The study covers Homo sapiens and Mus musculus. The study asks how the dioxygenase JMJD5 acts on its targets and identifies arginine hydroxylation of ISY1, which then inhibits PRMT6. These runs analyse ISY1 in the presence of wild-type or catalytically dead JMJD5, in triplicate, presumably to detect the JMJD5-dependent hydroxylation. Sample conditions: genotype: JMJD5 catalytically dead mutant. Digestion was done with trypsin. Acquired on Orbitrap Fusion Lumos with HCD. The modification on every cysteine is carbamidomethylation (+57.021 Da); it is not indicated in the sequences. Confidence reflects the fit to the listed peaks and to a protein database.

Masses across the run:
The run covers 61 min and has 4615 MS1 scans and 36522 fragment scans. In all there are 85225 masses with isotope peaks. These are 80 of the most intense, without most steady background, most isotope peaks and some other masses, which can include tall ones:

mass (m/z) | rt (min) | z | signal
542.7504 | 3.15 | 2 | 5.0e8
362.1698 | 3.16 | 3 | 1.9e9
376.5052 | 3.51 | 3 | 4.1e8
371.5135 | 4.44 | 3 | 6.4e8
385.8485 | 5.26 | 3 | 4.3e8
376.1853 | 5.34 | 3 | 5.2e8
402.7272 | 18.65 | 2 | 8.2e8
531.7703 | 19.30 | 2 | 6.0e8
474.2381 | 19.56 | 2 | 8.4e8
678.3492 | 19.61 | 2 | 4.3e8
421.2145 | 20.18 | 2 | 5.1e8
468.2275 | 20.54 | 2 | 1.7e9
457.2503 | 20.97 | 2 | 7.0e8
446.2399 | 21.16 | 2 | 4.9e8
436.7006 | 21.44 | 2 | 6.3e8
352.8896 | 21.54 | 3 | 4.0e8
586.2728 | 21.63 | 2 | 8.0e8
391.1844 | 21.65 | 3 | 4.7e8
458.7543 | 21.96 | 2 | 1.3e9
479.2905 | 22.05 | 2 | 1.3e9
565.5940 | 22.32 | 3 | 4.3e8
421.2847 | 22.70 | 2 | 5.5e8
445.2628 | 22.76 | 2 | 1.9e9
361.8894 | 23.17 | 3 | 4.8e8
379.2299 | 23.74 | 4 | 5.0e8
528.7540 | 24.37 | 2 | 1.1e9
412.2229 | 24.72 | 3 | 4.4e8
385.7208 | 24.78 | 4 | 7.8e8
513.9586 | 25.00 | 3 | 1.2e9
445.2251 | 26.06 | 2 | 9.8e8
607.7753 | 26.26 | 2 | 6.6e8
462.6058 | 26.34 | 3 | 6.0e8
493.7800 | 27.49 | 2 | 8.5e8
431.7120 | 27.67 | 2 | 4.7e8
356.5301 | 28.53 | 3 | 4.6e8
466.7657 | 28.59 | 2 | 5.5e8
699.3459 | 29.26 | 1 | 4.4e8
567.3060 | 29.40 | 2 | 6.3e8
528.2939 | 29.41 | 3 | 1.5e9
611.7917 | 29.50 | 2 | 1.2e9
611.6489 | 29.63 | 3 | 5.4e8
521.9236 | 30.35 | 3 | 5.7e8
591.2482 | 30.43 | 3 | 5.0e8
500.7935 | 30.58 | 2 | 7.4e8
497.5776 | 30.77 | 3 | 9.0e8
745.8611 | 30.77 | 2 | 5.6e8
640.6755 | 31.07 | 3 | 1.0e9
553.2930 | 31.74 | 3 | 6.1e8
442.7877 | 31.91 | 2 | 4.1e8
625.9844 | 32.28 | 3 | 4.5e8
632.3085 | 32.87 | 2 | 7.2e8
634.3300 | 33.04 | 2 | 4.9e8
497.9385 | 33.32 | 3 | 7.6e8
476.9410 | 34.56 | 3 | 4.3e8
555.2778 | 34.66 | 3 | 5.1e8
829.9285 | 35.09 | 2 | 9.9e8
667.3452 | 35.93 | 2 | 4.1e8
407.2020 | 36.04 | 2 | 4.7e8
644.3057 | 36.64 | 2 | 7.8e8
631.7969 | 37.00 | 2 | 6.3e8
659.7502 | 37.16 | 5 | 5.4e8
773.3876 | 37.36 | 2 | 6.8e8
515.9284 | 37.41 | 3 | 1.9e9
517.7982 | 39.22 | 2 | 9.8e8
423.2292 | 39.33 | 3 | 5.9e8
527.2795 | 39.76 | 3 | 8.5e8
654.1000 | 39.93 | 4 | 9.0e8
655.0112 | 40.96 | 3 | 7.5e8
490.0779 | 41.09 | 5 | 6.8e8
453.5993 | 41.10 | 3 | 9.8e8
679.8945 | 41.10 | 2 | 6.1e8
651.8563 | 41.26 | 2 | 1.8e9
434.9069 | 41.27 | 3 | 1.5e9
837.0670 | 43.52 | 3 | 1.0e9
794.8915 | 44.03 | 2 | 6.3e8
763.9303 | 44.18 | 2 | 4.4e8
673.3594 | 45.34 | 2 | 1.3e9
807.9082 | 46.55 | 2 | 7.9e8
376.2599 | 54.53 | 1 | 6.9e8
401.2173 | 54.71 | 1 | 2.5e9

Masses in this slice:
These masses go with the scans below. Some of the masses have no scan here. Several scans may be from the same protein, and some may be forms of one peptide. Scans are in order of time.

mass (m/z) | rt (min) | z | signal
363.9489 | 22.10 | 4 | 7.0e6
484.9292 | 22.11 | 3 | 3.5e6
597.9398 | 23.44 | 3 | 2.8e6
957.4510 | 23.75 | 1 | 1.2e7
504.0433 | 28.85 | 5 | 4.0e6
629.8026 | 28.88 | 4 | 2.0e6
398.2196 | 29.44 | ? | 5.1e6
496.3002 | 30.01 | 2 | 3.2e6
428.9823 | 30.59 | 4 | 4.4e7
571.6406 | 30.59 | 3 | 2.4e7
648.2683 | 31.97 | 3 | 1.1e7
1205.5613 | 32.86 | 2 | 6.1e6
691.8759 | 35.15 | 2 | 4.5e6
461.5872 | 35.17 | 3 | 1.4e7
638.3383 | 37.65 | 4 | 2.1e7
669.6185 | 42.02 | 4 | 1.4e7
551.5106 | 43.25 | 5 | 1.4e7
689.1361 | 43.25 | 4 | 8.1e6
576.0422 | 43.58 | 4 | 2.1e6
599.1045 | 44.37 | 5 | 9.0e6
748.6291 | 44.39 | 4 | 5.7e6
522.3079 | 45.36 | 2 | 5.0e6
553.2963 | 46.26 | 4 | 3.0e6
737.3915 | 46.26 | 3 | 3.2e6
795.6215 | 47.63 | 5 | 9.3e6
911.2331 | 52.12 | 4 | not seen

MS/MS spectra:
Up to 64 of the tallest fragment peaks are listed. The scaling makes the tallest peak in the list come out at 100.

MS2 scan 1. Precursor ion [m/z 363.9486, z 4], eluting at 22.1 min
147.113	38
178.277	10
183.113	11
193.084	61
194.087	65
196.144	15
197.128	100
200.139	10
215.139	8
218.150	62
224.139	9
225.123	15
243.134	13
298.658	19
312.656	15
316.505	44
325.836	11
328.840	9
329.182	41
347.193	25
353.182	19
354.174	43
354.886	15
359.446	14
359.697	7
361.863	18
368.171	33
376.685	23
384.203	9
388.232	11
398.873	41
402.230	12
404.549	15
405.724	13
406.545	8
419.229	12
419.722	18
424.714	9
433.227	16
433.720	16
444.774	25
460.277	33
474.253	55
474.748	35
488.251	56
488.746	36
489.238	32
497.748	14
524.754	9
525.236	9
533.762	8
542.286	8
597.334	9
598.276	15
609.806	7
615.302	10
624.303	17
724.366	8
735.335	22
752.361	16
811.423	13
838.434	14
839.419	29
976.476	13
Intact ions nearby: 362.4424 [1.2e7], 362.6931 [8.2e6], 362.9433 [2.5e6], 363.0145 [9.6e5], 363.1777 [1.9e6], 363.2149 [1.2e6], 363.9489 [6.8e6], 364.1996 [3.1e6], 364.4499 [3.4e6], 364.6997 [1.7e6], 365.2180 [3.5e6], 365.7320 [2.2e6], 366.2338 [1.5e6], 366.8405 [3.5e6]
Peak identities: 147.113 (y1), 218.150 (y2), 347.193 (y3), 460.277 (y4), 597.334 (y5), 328.840 (y8^3), 542.286 (y9^2), 361.863 (y9^3), 404.549 (y10^3), 200.139 (y2-18), 329.182 (y3-18), 224.139 (b2-18), 225.123 (b2-17), 353.182 (b3-17), 384.203 (b6-18^2), 838.434 (b7-18), 839.419 (b7-17), 419.722 (b7-18^2), 976.476 (b8-17), 488.251 (b8-18^2), 488.746 (b8-17^2), 609.806 (b10-17^2), 359.446 (precursor-18^4), 525.236 (int(RCAH)), 359.697 (precursor-18^4 isotope)
First choice: QLQVRCAHIEAK
Reliability: 99%
Next best: nothing close

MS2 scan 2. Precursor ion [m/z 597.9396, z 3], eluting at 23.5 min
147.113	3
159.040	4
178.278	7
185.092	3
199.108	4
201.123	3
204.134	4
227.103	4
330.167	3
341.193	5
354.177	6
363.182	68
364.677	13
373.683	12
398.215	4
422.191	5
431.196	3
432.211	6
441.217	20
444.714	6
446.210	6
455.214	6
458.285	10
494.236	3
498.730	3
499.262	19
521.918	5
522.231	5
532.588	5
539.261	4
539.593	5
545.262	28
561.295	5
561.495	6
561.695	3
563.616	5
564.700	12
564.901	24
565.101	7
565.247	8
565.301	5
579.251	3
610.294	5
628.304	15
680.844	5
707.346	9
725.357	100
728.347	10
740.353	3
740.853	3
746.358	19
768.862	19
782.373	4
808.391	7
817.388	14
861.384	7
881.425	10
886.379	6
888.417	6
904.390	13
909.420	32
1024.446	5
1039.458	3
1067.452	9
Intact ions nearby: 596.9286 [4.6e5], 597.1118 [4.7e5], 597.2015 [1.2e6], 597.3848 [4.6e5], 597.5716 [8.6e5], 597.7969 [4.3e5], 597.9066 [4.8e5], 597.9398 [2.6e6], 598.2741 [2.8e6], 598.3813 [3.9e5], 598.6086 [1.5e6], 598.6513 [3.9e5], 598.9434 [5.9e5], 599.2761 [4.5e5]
Peak identities: 147.113 (y1), 204.134 (y2), 341.193 (y3), 398.215 (y4), 499.262 (y5), 628.304 (y6), 725.357 (y7), 363.182 (y7^2), 888.417 (y8), 444.714 (y8^2), 740.353 (y13^2), 768.862 (y14^2), 817.388 (y15^2), 545.262 (y15^3), 159.040 (b1), 904.390 (b8), 1067.452 (b9), 610.294 (y6-18), 707.346 (y7-18), 354.177 (y7-18^2), 808.391 (y15-18^2), 886.379 (b8-18), 1039.458 (a9), 199.108 (int(PE-28)), 227.103 (int(PE)), 522.231 (int(PETGH)), 579.251 (int(PETGHG)), 740.853 (y13^2 isotope)
First choice: (carb)-DPGFRNSSYPETGHGK
Reliability: 90%
Next best: nothing close

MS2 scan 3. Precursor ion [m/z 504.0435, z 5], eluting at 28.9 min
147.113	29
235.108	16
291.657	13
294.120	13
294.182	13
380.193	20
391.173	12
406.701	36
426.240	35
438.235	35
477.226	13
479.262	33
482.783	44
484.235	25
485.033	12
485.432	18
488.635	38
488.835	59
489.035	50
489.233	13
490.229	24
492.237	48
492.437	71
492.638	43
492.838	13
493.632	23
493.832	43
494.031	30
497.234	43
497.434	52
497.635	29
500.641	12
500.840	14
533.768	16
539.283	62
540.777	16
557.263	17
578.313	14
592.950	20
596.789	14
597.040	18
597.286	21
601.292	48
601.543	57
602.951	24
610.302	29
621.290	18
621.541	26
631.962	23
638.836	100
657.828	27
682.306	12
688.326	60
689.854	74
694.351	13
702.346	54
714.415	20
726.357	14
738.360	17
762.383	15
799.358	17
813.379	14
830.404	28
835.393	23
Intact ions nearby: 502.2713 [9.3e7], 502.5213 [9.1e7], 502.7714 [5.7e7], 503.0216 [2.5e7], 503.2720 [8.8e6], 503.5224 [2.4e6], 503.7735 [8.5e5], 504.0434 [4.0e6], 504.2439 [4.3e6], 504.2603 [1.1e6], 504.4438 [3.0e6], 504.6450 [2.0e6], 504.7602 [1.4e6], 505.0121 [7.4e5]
Peak identities: 147.113 (y1), 294.182 (y2), 438.235 (y4), 539.283 (y5), 702.346 (y6), 830.404 (y7), 484.235 (y8^2), 540.777 (y9^2), 657.828 (y11^2), 726.357 (y12^2), 835.393 (y14^2), 557.263 (y14^3), 602.951 (y15^3), 631.962 (y16^3), 813.379 (y7-17), 406.701 (y7-18^2), 500.641 (precursor-17^5), 500.840 (precursor-17^5 isotope)
First choice: NGRPPTSHSMHSFLHQYTGSFK
Reliability: 99%
Next best: nothing close
Further peaks fit a co-eluting peptide: IEHVMQPLLHQPSDNQK, 4+, precursor 504.26. Ions: 380.193 (b3), 479.262 (b4), 610.302 (b5), 688.326 (y6), 738.360 (b6)

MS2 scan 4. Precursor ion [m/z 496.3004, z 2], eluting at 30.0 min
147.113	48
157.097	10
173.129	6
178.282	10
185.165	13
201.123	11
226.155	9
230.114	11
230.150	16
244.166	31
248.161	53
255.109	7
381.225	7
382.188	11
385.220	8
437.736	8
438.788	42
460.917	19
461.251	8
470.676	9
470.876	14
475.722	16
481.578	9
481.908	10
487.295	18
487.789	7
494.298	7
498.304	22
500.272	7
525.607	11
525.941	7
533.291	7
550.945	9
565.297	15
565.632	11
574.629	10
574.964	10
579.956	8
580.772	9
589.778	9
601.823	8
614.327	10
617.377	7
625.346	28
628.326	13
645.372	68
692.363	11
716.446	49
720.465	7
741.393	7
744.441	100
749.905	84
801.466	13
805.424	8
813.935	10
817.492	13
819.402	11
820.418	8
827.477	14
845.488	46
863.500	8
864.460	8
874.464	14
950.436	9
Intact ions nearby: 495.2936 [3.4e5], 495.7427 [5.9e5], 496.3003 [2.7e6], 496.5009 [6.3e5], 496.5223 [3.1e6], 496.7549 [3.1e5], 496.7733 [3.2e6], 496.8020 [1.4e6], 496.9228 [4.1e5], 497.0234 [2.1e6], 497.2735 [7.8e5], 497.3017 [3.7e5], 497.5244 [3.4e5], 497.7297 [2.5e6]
Peak identities: 147.113 (y1), 248.161 (y2), 494.298 (y4), 720.465 (y6), 438.788 (y7^2), 385.220 (b3), 498.304 (b4), 645.372 (b5), 744.441 (b6), 845.488 (b7), 230.150 (y2-18), 255.109 (b2-17), 827.477 (b7-18), 617.377 (a5), 716.446 (a6), 817.492 (a7), 487.295 (precursor-18^2), 487.789 (precursor-17^2), 173.129 (int(VT-28)), 201.123 (int(VT))
First choice: DRIIFVTK
Reliability: 99%
Next best: nothing close

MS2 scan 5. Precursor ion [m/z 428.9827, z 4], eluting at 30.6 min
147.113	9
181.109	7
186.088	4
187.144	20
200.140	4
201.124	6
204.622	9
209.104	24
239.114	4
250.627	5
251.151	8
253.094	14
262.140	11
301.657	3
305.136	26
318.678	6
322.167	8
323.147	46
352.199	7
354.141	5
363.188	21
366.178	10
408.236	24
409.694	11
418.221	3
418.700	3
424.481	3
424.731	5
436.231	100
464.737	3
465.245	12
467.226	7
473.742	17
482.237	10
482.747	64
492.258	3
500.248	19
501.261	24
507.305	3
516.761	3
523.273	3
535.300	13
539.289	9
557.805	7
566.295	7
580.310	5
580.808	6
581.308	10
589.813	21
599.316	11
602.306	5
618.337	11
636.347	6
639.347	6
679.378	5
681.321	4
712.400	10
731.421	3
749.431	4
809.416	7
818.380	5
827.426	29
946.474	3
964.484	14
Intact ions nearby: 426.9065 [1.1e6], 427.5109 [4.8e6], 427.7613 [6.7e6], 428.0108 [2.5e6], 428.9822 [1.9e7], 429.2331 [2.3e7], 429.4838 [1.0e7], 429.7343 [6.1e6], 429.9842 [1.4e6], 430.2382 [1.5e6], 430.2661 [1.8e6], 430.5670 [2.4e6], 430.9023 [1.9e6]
Peak identities: 147.113 (y1), 262.140 (y2), 363.188 (y3), 500.248 (y4), 250.627 (y4^2), 599.316 (y5), 712.400 (y6), 827.426 (y7), 964.484 (y8), 482.747 (y8^2), 322.167 (y8^3), 539.289 (y9^2), 589.813 (y10^2), 639.347 (y11^2), 209.104 (b2), 323.147 (b3), 436.231 (b4), 535.300 (b5), 636.347 (b6), 318.678 (b6^2), 749.431 (b7), 501.261 (b9^2), 557.805 (b10^2), 482.237 (y4-18), 581.308 (y5-18), 809.416 (y7-18), 946.474 (y8-18), 473.742 (y8-18^2), 580.808 (y10-18^2), 305.136 (b3-18), 418.221 (b4-18), 618.337 (b6-18), 731.421 (b7-18), 492.258 (b9-18^2), 181.109 (a2), 408.236 (a4), 507.305 (a5), 424.481 (precursor-18^4), 424.731 (precursor-17^4), 186.088 (int(AN)), 201.124 (int(VT)), 239.114 (int(HT)), 251.151 (int(LH)), 253.094 (int(HD)), 352.199 (int(TLH)), 354.141 (int(HTD)), 366.178 (int(LHD)), 465.245 (int(HDIV)), 467.226 (int(TLHD))
First choice: HANIVTLHDIVHTDK
Reliability: 99%
Next best: nothing close

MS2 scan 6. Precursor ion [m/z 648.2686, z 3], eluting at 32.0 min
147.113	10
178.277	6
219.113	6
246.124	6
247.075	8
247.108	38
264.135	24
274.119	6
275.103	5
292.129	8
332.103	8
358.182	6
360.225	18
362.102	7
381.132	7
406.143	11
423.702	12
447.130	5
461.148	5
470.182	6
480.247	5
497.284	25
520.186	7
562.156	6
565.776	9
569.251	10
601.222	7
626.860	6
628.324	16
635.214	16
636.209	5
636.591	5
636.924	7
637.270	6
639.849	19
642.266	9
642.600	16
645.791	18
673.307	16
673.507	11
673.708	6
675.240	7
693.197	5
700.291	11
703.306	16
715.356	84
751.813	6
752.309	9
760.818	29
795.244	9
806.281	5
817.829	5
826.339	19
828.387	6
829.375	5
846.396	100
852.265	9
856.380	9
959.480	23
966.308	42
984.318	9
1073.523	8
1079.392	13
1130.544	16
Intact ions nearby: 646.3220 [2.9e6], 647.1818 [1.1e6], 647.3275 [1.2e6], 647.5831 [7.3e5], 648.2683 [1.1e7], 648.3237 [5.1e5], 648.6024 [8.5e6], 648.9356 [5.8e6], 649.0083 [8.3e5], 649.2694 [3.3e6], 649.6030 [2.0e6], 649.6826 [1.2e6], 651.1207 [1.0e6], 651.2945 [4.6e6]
Peak identities: 147.113 (y1), 360.225 (y3), 497.284 (y4), 628.324 (y5), 715.356 (y6), 358.182 (y6^2), 846.396 (y7), 423.702 (y7^2), 959.480 (y8), 480.247 (y8^2), 1073.523 (y9), 1130.544 (y10), 565.776 (y10^2), 645.791 (y11^2), 703.306 (y12^2), 760.818 (y13^2), 826.339 (y14^2), 292.129 (b2), 984.318 (b8), 828.387 (y7-18), 829.375 (y7-17), 751.813 (y13-18^2), 752.309 (y13-17^2), 817.829 (y14-17^2), 274.119 (b2-18), 275.103 (b2-17), 406.143 (b3-17), 520.186 (b4-18), 635.214 (b5-18), 795.244 (b6-18), 852.265 (b7-18), 966.308 (b8-18), 1079.392 (b9-18), 264.135 (a2), 642.266 (precursor-18^3), 642.600 (precursor-17^3), 247.075 (int(MD)), 332.103 (int(CGN)), 362.102 (int(MDD)), 447.130 (int(DCGN)), 470.182 (int(SMHN))
First choice: QYMDDCGNIMSMHNVK
Reliability: 99%
Next best: nothing close

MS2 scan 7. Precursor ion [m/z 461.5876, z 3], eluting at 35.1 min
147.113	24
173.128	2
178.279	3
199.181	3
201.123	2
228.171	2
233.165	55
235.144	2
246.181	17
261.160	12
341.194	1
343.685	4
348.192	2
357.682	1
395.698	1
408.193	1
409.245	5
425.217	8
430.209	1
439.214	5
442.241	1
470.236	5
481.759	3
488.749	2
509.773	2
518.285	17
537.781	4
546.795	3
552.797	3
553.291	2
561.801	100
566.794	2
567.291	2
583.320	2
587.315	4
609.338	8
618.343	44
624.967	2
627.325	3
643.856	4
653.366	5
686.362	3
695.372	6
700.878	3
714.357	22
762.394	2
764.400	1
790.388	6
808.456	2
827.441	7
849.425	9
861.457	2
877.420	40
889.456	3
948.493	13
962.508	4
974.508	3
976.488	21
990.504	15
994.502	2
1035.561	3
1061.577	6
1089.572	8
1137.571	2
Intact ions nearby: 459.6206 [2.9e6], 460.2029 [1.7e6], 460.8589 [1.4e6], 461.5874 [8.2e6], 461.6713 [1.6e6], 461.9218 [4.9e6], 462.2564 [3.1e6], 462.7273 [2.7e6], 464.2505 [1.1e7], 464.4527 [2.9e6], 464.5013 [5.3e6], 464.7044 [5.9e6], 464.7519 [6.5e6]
Peak identities: 147.113 (y1), 246.181 (y2), 409.245 (y3), 653.366 (y5), 1035.561 (y8), 518.285 (y8^2), 561.801 (y9^2), 618.343 (y10^2), 261.160 (b2), 348.192 (b3), 827.441 (b7), 974.508 (b8), 1137.571 (b9), 228.171 (y2-18), 764.400 (y6-18), 509.773 (y8-17^2), 552.797 (y9-18^2), 553.291 (y9-17^2), 609.338 (y10-18^2), 233.165 (a2), 173.128 (int(LS-28)), 201.123 (int(LS)), 341.194 (int(SPR)), 408.193 (int(PFY)), 470.236 (int(SPRE)), 627.325 (int(PREPF)), 790.388 (int(PREPFY))
First choice: FLSPREPFYVK
Reliability: 99%
Next best: nothing close

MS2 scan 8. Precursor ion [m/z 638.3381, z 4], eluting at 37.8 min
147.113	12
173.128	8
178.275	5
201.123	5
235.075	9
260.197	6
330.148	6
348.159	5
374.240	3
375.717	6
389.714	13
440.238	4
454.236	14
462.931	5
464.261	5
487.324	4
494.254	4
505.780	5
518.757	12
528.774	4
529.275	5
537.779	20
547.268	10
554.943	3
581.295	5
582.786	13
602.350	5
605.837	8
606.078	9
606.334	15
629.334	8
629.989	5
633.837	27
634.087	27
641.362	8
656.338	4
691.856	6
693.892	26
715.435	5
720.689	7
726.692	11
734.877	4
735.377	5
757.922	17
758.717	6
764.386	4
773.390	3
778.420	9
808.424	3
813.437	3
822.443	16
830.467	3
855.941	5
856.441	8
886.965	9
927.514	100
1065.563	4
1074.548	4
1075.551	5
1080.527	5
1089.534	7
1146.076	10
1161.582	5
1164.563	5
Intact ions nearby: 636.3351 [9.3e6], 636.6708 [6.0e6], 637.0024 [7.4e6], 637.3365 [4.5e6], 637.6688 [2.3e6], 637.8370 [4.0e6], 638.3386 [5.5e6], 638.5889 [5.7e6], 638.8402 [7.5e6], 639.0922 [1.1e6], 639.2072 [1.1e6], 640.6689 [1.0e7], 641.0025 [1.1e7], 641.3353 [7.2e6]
Peak identities: 147.113 (y1), 260.197 (y2), 693.892 (y12^2), 462.931 (y12^3), 757.922 (y14^2), 822.443 (y15^2), 886.965 (y16^2), 606.078 (y21^4), 641.362 (b5), 778.420 (b6), 389.714 (b6^2), 454.236 (b7^2), 518.757 (b8^2), 547.268 (b9^2), 1164.563 (b10), 582.786 (b10^2), 1089.534 (b19^2), 726.692 (b19^3), 1146.076 (b20^2), 764.386 (b20^3), 813.437 (y15-18^2), 1080.527 (b19-18^2), 633.837 (precursor-18^4), 634.087 (precursor-17^4), 173.128 (int(SL-28)), 201.123 (int(SL)), 606.334 (y21^4 isotope)
First choice: EIRLEHEEGAPCTAIREVSLLK
Reliability: 90%
Next best: nothing close

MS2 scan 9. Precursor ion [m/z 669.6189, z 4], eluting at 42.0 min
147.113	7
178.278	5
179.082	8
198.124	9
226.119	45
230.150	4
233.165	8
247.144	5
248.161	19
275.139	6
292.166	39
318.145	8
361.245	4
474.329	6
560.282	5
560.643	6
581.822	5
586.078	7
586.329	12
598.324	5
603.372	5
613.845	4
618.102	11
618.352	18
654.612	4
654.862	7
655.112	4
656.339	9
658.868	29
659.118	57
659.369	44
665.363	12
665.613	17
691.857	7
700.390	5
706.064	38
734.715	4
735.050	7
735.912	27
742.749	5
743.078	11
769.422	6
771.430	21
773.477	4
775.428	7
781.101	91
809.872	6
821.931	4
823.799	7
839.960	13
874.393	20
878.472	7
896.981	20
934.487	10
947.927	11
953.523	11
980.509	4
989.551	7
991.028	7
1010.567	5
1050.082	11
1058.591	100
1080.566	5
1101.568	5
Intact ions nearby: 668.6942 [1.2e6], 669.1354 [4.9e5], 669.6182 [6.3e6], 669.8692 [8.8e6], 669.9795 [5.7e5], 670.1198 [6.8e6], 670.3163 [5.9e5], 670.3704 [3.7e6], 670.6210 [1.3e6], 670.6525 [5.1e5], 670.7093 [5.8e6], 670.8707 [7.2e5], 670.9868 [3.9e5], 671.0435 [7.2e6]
Peak identities: -
First choice: no peptide assigned

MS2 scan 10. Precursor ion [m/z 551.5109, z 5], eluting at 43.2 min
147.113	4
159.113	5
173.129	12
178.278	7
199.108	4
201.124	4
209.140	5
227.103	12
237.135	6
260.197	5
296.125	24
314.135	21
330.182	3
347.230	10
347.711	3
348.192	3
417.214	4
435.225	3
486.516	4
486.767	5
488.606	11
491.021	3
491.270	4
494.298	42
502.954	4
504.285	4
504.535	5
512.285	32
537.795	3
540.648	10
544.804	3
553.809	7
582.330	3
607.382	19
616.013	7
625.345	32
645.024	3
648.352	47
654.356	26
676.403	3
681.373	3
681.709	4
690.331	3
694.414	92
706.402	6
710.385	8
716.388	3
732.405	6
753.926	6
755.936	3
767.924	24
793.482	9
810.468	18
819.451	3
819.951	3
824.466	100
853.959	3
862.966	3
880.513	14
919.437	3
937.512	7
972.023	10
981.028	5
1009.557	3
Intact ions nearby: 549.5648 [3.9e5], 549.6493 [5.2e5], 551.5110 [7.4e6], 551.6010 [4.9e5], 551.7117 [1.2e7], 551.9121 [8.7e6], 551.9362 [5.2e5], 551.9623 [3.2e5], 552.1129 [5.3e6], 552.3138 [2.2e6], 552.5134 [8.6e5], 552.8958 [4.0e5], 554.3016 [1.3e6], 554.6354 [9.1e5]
Peak identities: 147.113 (y1), 260.197 (y2), 347.230 (y3), 494.298 (y4), 607.382 (y5), 694.414 (y6), 347.711 (y6^2), 793.482 (y7), 880.513 (y8), 1009.557 (y9), 553.809 (y10^2), 504.285 (y22^5), 237.135 (b2), 732.405 (b12^2), 488.606 (b12^3), 767.924 (b13^2), 512.285 (b13^3), 824.466 (b14^2), 582.330 (b15^3), 937.512 (b16^2), 625.345 (b16^3), 981.028 (b17^2), 654.356 (b17^3), 716.388 (b19^3), 676.403 (y6-18), 544.804 (y10-18^2), 972.023 (b17-18^2), 209.140 (a2), 173.129 (int(SL-28)), 199.108 (int(PE-28)), 201.124 (int(SL)), 227.103 (int(PE)), 296.125 (int(PES-18)), 314.135 (int(PES)), 330.182 (int(SIF-18)), 348.192 (int(SIF)), 435.225 (int(SIFS))
First choice: HVYFRSLGPRIHALPESVSIFSLK
Reliability: 99%
Next best: nothing close

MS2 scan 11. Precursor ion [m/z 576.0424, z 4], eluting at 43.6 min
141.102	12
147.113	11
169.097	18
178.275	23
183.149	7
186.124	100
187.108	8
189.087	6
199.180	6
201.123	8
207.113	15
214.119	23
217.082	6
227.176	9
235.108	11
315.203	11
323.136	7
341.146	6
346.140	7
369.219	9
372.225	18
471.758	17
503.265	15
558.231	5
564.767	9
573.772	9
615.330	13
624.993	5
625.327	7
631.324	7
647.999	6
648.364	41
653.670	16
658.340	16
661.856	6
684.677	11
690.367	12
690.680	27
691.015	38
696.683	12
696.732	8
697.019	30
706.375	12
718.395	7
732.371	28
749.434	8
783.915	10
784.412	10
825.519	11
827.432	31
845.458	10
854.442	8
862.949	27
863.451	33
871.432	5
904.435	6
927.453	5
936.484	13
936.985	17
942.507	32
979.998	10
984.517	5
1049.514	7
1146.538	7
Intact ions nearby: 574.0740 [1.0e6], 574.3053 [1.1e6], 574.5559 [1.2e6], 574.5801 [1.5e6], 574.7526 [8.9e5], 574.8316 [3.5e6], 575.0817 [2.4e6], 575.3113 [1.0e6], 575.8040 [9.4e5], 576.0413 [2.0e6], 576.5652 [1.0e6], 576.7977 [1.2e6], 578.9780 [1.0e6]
Peak identities: 147.113 (y1), 315.203 (y3), 372.225 (y4), 503.265 (y5), 631.324 (y6), 732.371 (y7), 845.458 (y8), 942.507 (y9), 471.758 (y9^2), 661.856 (y12^2), 718.395 (y13^2), 783.915 (y14^2), 827.432 (y15^2), 862.949 (y16^2), 936.484 (y17^2), 979.998 (y18^2), 653.670 (y18^3), 696.683 (y19^3), 214.119 (b2), 201.123 (y2-17), 854.442 (y16-17^2), 186.124 (a2), 141.102 (int(PA-28)), 169.097 (int(PA)), 189.087 (int(ES-28)), 207.113 (int(SF-28)), 217.082 (int(ES)), 235.108 (int(SF)), 697.019 (y19^3 isotope), 784.412 (y14^2 isotope), 863.451 (y16^2 isotope), 936.985 (y17^2 isotope)
First choice: NVESFASMLRHSPLTQMGPAK
Reliability: 99%
Next best: nothing close

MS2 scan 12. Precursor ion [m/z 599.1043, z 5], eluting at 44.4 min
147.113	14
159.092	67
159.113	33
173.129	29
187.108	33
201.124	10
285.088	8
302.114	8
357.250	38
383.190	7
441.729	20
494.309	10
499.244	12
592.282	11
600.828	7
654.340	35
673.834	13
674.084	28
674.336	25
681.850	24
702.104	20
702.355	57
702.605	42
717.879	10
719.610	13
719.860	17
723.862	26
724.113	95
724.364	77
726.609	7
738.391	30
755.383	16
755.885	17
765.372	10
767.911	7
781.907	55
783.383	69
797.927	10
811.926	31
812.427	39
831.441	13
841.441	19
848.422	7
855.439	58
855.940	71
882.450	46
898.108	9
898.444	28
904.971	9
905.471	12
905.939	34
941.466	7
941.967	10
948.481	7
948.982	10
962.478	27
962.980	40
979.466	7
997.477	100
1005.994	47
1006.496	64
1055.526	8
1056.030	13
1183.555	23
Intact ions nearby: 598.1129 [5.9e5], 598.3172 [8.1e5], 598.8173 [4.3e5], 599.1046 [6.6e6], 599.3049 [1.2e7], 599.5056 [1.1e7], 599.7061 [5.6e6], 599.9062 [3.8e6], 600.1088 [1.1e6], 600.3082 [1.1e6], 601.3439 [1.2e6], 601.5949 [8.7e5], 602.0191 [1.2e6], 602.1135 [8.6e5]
Peak identities: 147.113 (y1), 357.250 (y3), 494.309 (y4), 654.340 (y5), 783.383 (y6), 882.450 (y7), 441.729 (y7^2), 997.477 (y8), 499.244 (y8^2), 1183.555 (y9), 592.282 (y9^2), 765.372 (y12^2), 898.108 (y22^3), 187.108 (b2), 831.441 (b15^2), 904.971 (b16^2), 1055.526 (b18^2), 383.190 (y6-18^2), 979.466 (y8-18), 159.113 (a2), 159.092 (imm W), 898.444 (y22^3 isotope), 905.471 (b16^2 isotope), 1056.030 (b18^2 isotope)
First choice: VSITFLPRGRGDYAQFWDVECHPLK
Reliability: 99%
Next best: nothing close

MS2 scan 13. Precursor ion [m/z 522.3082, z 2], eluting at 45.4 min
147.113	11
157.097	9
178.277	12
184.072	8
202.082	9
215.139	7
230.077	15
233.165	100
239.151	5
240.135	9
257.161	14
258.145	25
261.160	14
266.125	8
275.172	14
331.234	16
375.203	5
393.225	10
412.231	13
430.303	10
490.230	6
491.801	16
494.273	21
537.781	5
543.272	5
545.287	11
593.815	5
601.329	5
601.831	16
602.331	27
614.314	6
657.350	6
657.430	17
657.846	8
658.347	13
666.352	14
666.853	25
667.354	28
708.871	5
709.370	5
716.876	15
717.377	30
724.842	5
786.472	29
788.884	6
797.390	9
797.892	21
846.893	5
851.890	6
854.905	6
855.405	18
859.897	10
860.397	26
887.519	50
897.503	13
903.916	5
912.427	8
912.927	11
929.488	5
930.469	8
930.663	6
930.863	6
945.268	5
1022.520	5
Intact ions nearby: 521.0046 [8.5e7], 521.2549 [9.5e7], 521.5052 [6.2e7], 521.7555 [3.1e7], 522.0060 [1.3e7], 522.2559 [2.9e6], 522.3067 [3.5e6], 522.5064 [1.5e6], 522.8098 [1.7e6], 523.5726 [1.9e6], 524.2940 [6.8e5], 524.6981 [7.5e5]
Peak identities: 147.113 (y1), 331.234 (y3), 430.303 (y4), 657.430 (y6), 786.472 (y7), 887.519 (y8), 157.097 (b1), 258.145 (b2), 614.314 (b5), 897.503 (b8), 240.135 (b2-18)
First choice: (carb)-LTENLVALK
Reliability: 85%
Next best: none of these (prob. 15%)

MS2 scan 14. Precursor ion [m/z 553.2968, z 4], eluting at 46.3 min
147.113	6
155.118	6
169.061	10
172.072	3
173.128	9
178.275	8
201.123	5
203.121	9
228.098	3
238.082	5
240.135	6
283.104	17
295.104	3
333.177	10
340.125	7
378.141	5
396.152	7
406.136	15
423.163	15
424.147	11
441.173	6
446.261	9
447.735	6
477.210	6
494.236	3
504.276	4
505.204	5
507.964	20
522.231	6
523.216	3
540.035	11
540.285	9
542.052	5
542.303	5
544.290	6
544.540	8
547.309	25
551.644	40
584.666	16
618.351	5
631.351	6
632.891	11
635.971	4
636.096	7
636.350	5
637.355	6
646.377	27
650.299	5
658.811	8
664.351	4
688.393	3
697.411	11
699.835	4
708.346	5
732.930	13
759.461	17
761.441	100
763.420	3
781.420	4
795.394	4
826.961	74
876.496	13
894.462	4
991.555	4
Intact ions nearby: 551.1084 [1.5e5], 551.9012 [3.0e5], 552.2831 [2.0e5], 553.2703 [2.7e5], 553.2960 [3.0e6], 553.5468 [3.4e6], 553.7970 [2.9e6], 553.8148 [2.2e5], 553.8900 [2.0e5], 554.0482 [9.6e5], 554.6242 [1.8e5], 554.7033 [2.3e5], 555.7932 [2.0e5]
Peak identities: 147.113 (y1), 333.177 (y3), 446.261 (y4), 547.309 (y5), 646.377 (y6), 759.461 (y7), 632.891 (y11^2), 697.411 (y12^2), 732.930 (y13^2), 761.441 (y14^2), 507.964 (y14^3), 826.961 (y15^2), 551.644 (y15^3), 876.496 (y16^2), 584.666 (y16^3), 618.351 (y17^3), 637.355 (y18^3), 169.061 (b2-18), 283.104 (b3-18), 340.125 (b4-18), 441.173 (b5-18), 172.072 (int(GN)), 173.128 (int(TV-28)), 201.123 (int(TV))
First choice: EGNGTVMGAEIRHVLVTLGEK
Reliability: 99%
Next best: nothing close

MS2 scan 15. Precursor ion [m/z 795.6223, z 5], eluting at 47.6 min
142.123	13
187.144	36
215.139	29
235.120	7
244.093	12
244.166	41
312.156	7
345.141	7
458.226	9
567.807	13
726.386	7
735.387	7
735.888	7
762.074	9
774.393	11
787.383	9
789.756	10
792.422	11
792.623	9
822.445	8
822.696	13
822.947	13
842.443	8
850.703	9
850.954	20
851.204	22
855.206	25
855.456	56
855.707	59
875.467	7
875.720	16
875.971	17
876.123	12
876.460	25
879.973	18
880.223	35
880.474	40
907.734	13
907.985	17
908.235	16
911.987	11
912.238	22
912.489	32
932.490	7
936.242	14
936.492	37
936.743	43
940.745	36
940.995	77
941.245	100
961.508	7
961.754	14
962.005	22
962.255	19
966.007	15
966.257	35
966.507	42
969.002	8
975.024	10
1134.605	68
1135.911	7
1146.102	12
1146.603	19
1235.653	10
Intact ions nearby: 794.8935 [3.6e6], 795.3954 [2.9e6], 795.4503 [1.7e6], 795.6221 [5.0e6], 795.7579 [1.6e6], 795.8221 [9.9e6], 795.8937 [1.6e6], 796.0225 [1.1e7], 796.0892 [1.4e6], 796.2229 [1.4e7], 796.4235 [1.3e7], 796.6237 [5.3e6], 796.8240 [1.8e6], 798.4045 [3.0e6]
Peak identities: 244.166 (y2), 1134.605 (y10), 567.807 (y10^2), 1235.653 (y11), 735.387 (y13^2), 215.139 (b2), 458.226 (b4), 1146.603 (b20^2), 312.156 (b3-18), 187.144 (a2), 735.888 (y13^2 isotope)
First choice: LTDQVMQNPRVLAALQERLDNVPHTPSSYIETLPK
Reliability: 60%
Next best: none of these (prob. 40%)

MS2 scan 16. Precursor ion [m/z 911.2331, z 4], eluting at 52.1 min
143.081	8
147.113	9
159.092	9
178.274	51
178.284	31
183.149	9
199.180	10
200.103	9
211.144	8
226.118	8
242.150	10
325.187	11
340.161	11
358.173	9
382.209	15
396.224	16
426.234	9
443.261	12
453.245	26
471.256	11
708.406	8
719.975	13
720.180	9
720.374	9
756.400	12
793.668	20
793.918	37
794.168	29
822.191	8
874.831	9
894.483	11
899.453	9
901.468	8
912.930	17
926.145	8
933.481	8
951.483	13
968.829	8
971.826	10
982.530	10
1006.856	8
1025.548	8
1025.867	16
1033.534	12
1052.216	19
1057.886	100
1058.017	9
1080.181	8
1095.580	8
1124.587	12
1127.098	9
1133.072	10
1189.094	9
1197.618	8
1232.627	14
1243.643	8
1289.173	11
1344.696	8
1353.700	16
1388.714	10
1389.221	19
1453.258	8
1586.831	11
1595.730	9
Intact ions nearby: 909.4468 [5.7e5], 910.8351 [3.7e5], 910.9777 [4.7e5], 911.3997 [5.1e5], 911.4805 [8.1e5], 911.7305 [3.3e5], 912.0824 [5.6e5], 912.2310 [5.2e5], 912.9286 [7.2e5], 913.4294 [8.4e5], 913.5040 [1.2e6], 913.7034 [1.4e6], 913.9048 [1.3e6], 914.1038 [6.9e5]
Peak identities: 147.113 (y1), 982.530 (y8), 1133.072 (y20^2), 1232.627 (y22^2), 1289.173 (y23^2), 1388.714 (y25^2), 926.145 (y25^3), 968.829 (y26^3), 1025.548 (y28^3), 1057.886 (y29^3), 1095.580 (y30^3), 143.081 (b2), 358.173 (b5), 471.256 (b6), 1344.696 (y24-17^2), 340.161 (b5-18), 453.245 (b6-18), 443.261 (a6), 200.103 (int(AAG)), 396.224 (int(PGLQ)), 1389.221 (y25^2 isotope)
First choice: AAAGSLPGLQAQLAQAEQRAQSLQEAAHQELNTLK
Reliability: 90%
Next best: nothing close

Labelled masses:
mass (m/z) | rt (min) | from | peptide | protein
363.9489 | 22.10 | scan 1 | QLQVRCAHIEAK | NAP1L4
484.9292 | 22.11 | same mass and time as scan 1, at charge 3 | QLQVRCAHIEAK | NAP1L4
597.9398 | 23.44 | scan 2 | (carb)-DPGFRNSSYPETGHGK | CDK17
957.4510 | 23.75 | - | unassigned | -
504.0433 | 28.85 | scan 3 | NGRPPTSHSMHSFLHQYTGSFK | CDK17
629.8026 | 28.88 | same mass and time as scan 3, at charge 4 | NGRPPTSHSMHSFLHQYTGSFK | CDK17
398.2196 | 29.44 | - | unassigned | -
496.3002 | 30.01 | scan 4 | DRIIFVTK | CHCHD4
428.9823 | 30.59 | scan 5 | HANIVTLHDIVHTDK | CDK17
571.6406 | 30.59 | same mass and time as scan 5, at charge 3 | HANIVTLHDIVHTDK | CDK17
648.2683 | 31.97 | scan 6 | QYMDDCGNIMSMHNVK | CDK17
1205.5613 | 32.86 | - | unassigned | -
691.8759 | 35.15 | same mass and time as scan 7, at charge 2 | FLSPREPFYVK | CEP192
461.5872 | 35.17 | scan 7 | FLSPREPFYVK | CEP192
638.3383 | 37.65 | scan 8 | EIRLEHEEGAPCTAIREVSLLK | CDK17 (or a close relative)
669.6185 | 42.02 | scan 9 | unassigned | -
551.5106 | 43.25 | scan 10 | HVYFRSLGPRIHALPESVSIFSLK | CDK17
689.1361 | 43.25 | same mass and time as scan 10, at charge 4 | HVYFRSLGPRIHALPESVSIFSLK | CDK17
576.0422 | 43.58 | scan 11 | NVESFASMLRHSPLTQMGPAK | MRPS28
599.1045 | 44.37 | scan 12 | VSITFLPRGRGDYAQFWDVECHPLK | CEP192
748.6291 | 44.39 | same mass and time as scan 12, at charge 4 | VSITFLPRGRGDYAQFWDVECHPLK | CEP192
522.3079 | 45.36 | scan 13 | (carb)-LTENLVALK | CDK17 (or a close relative)
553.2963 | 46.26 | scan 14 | EGNGTVMGAEIRHVLVTLGEK | MYL6
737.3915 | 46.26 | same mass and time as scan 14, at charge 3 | EGNGTVMGAEIRHVLVTLGEK | MYL6
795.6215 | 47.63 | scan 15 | LTDQVMQNPRVLAALQERLDNVPHTPSSYIETLPK (uncertain) | NAP1L4, if the peptide is right
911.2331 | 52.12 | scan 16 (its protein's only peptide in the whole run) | AAAGSLPGLQAQLAQAEQRAQSLQEAAHQELNTLK | FYCO1 (rests on one peptide)

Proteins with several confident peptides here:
- Scans 2, 3, 5, 6, 8, 10 and 13: 7 peptides of Cyclin-dependent kinase 17 (CDK17, Q00537). These scans cover residues 45-66, 213-243, 247-261, 276-291, 470-493 and 500-515 of its 523 residues. 2 of the peptides could also come from a close relative.
- Scans 7 and 12: 2 peptides of Centrosomal protein of 192 kDa (CEP192, Q8TEP8). These scans cover residues 2350-2374 and 2475-2485 of its 2537 residues.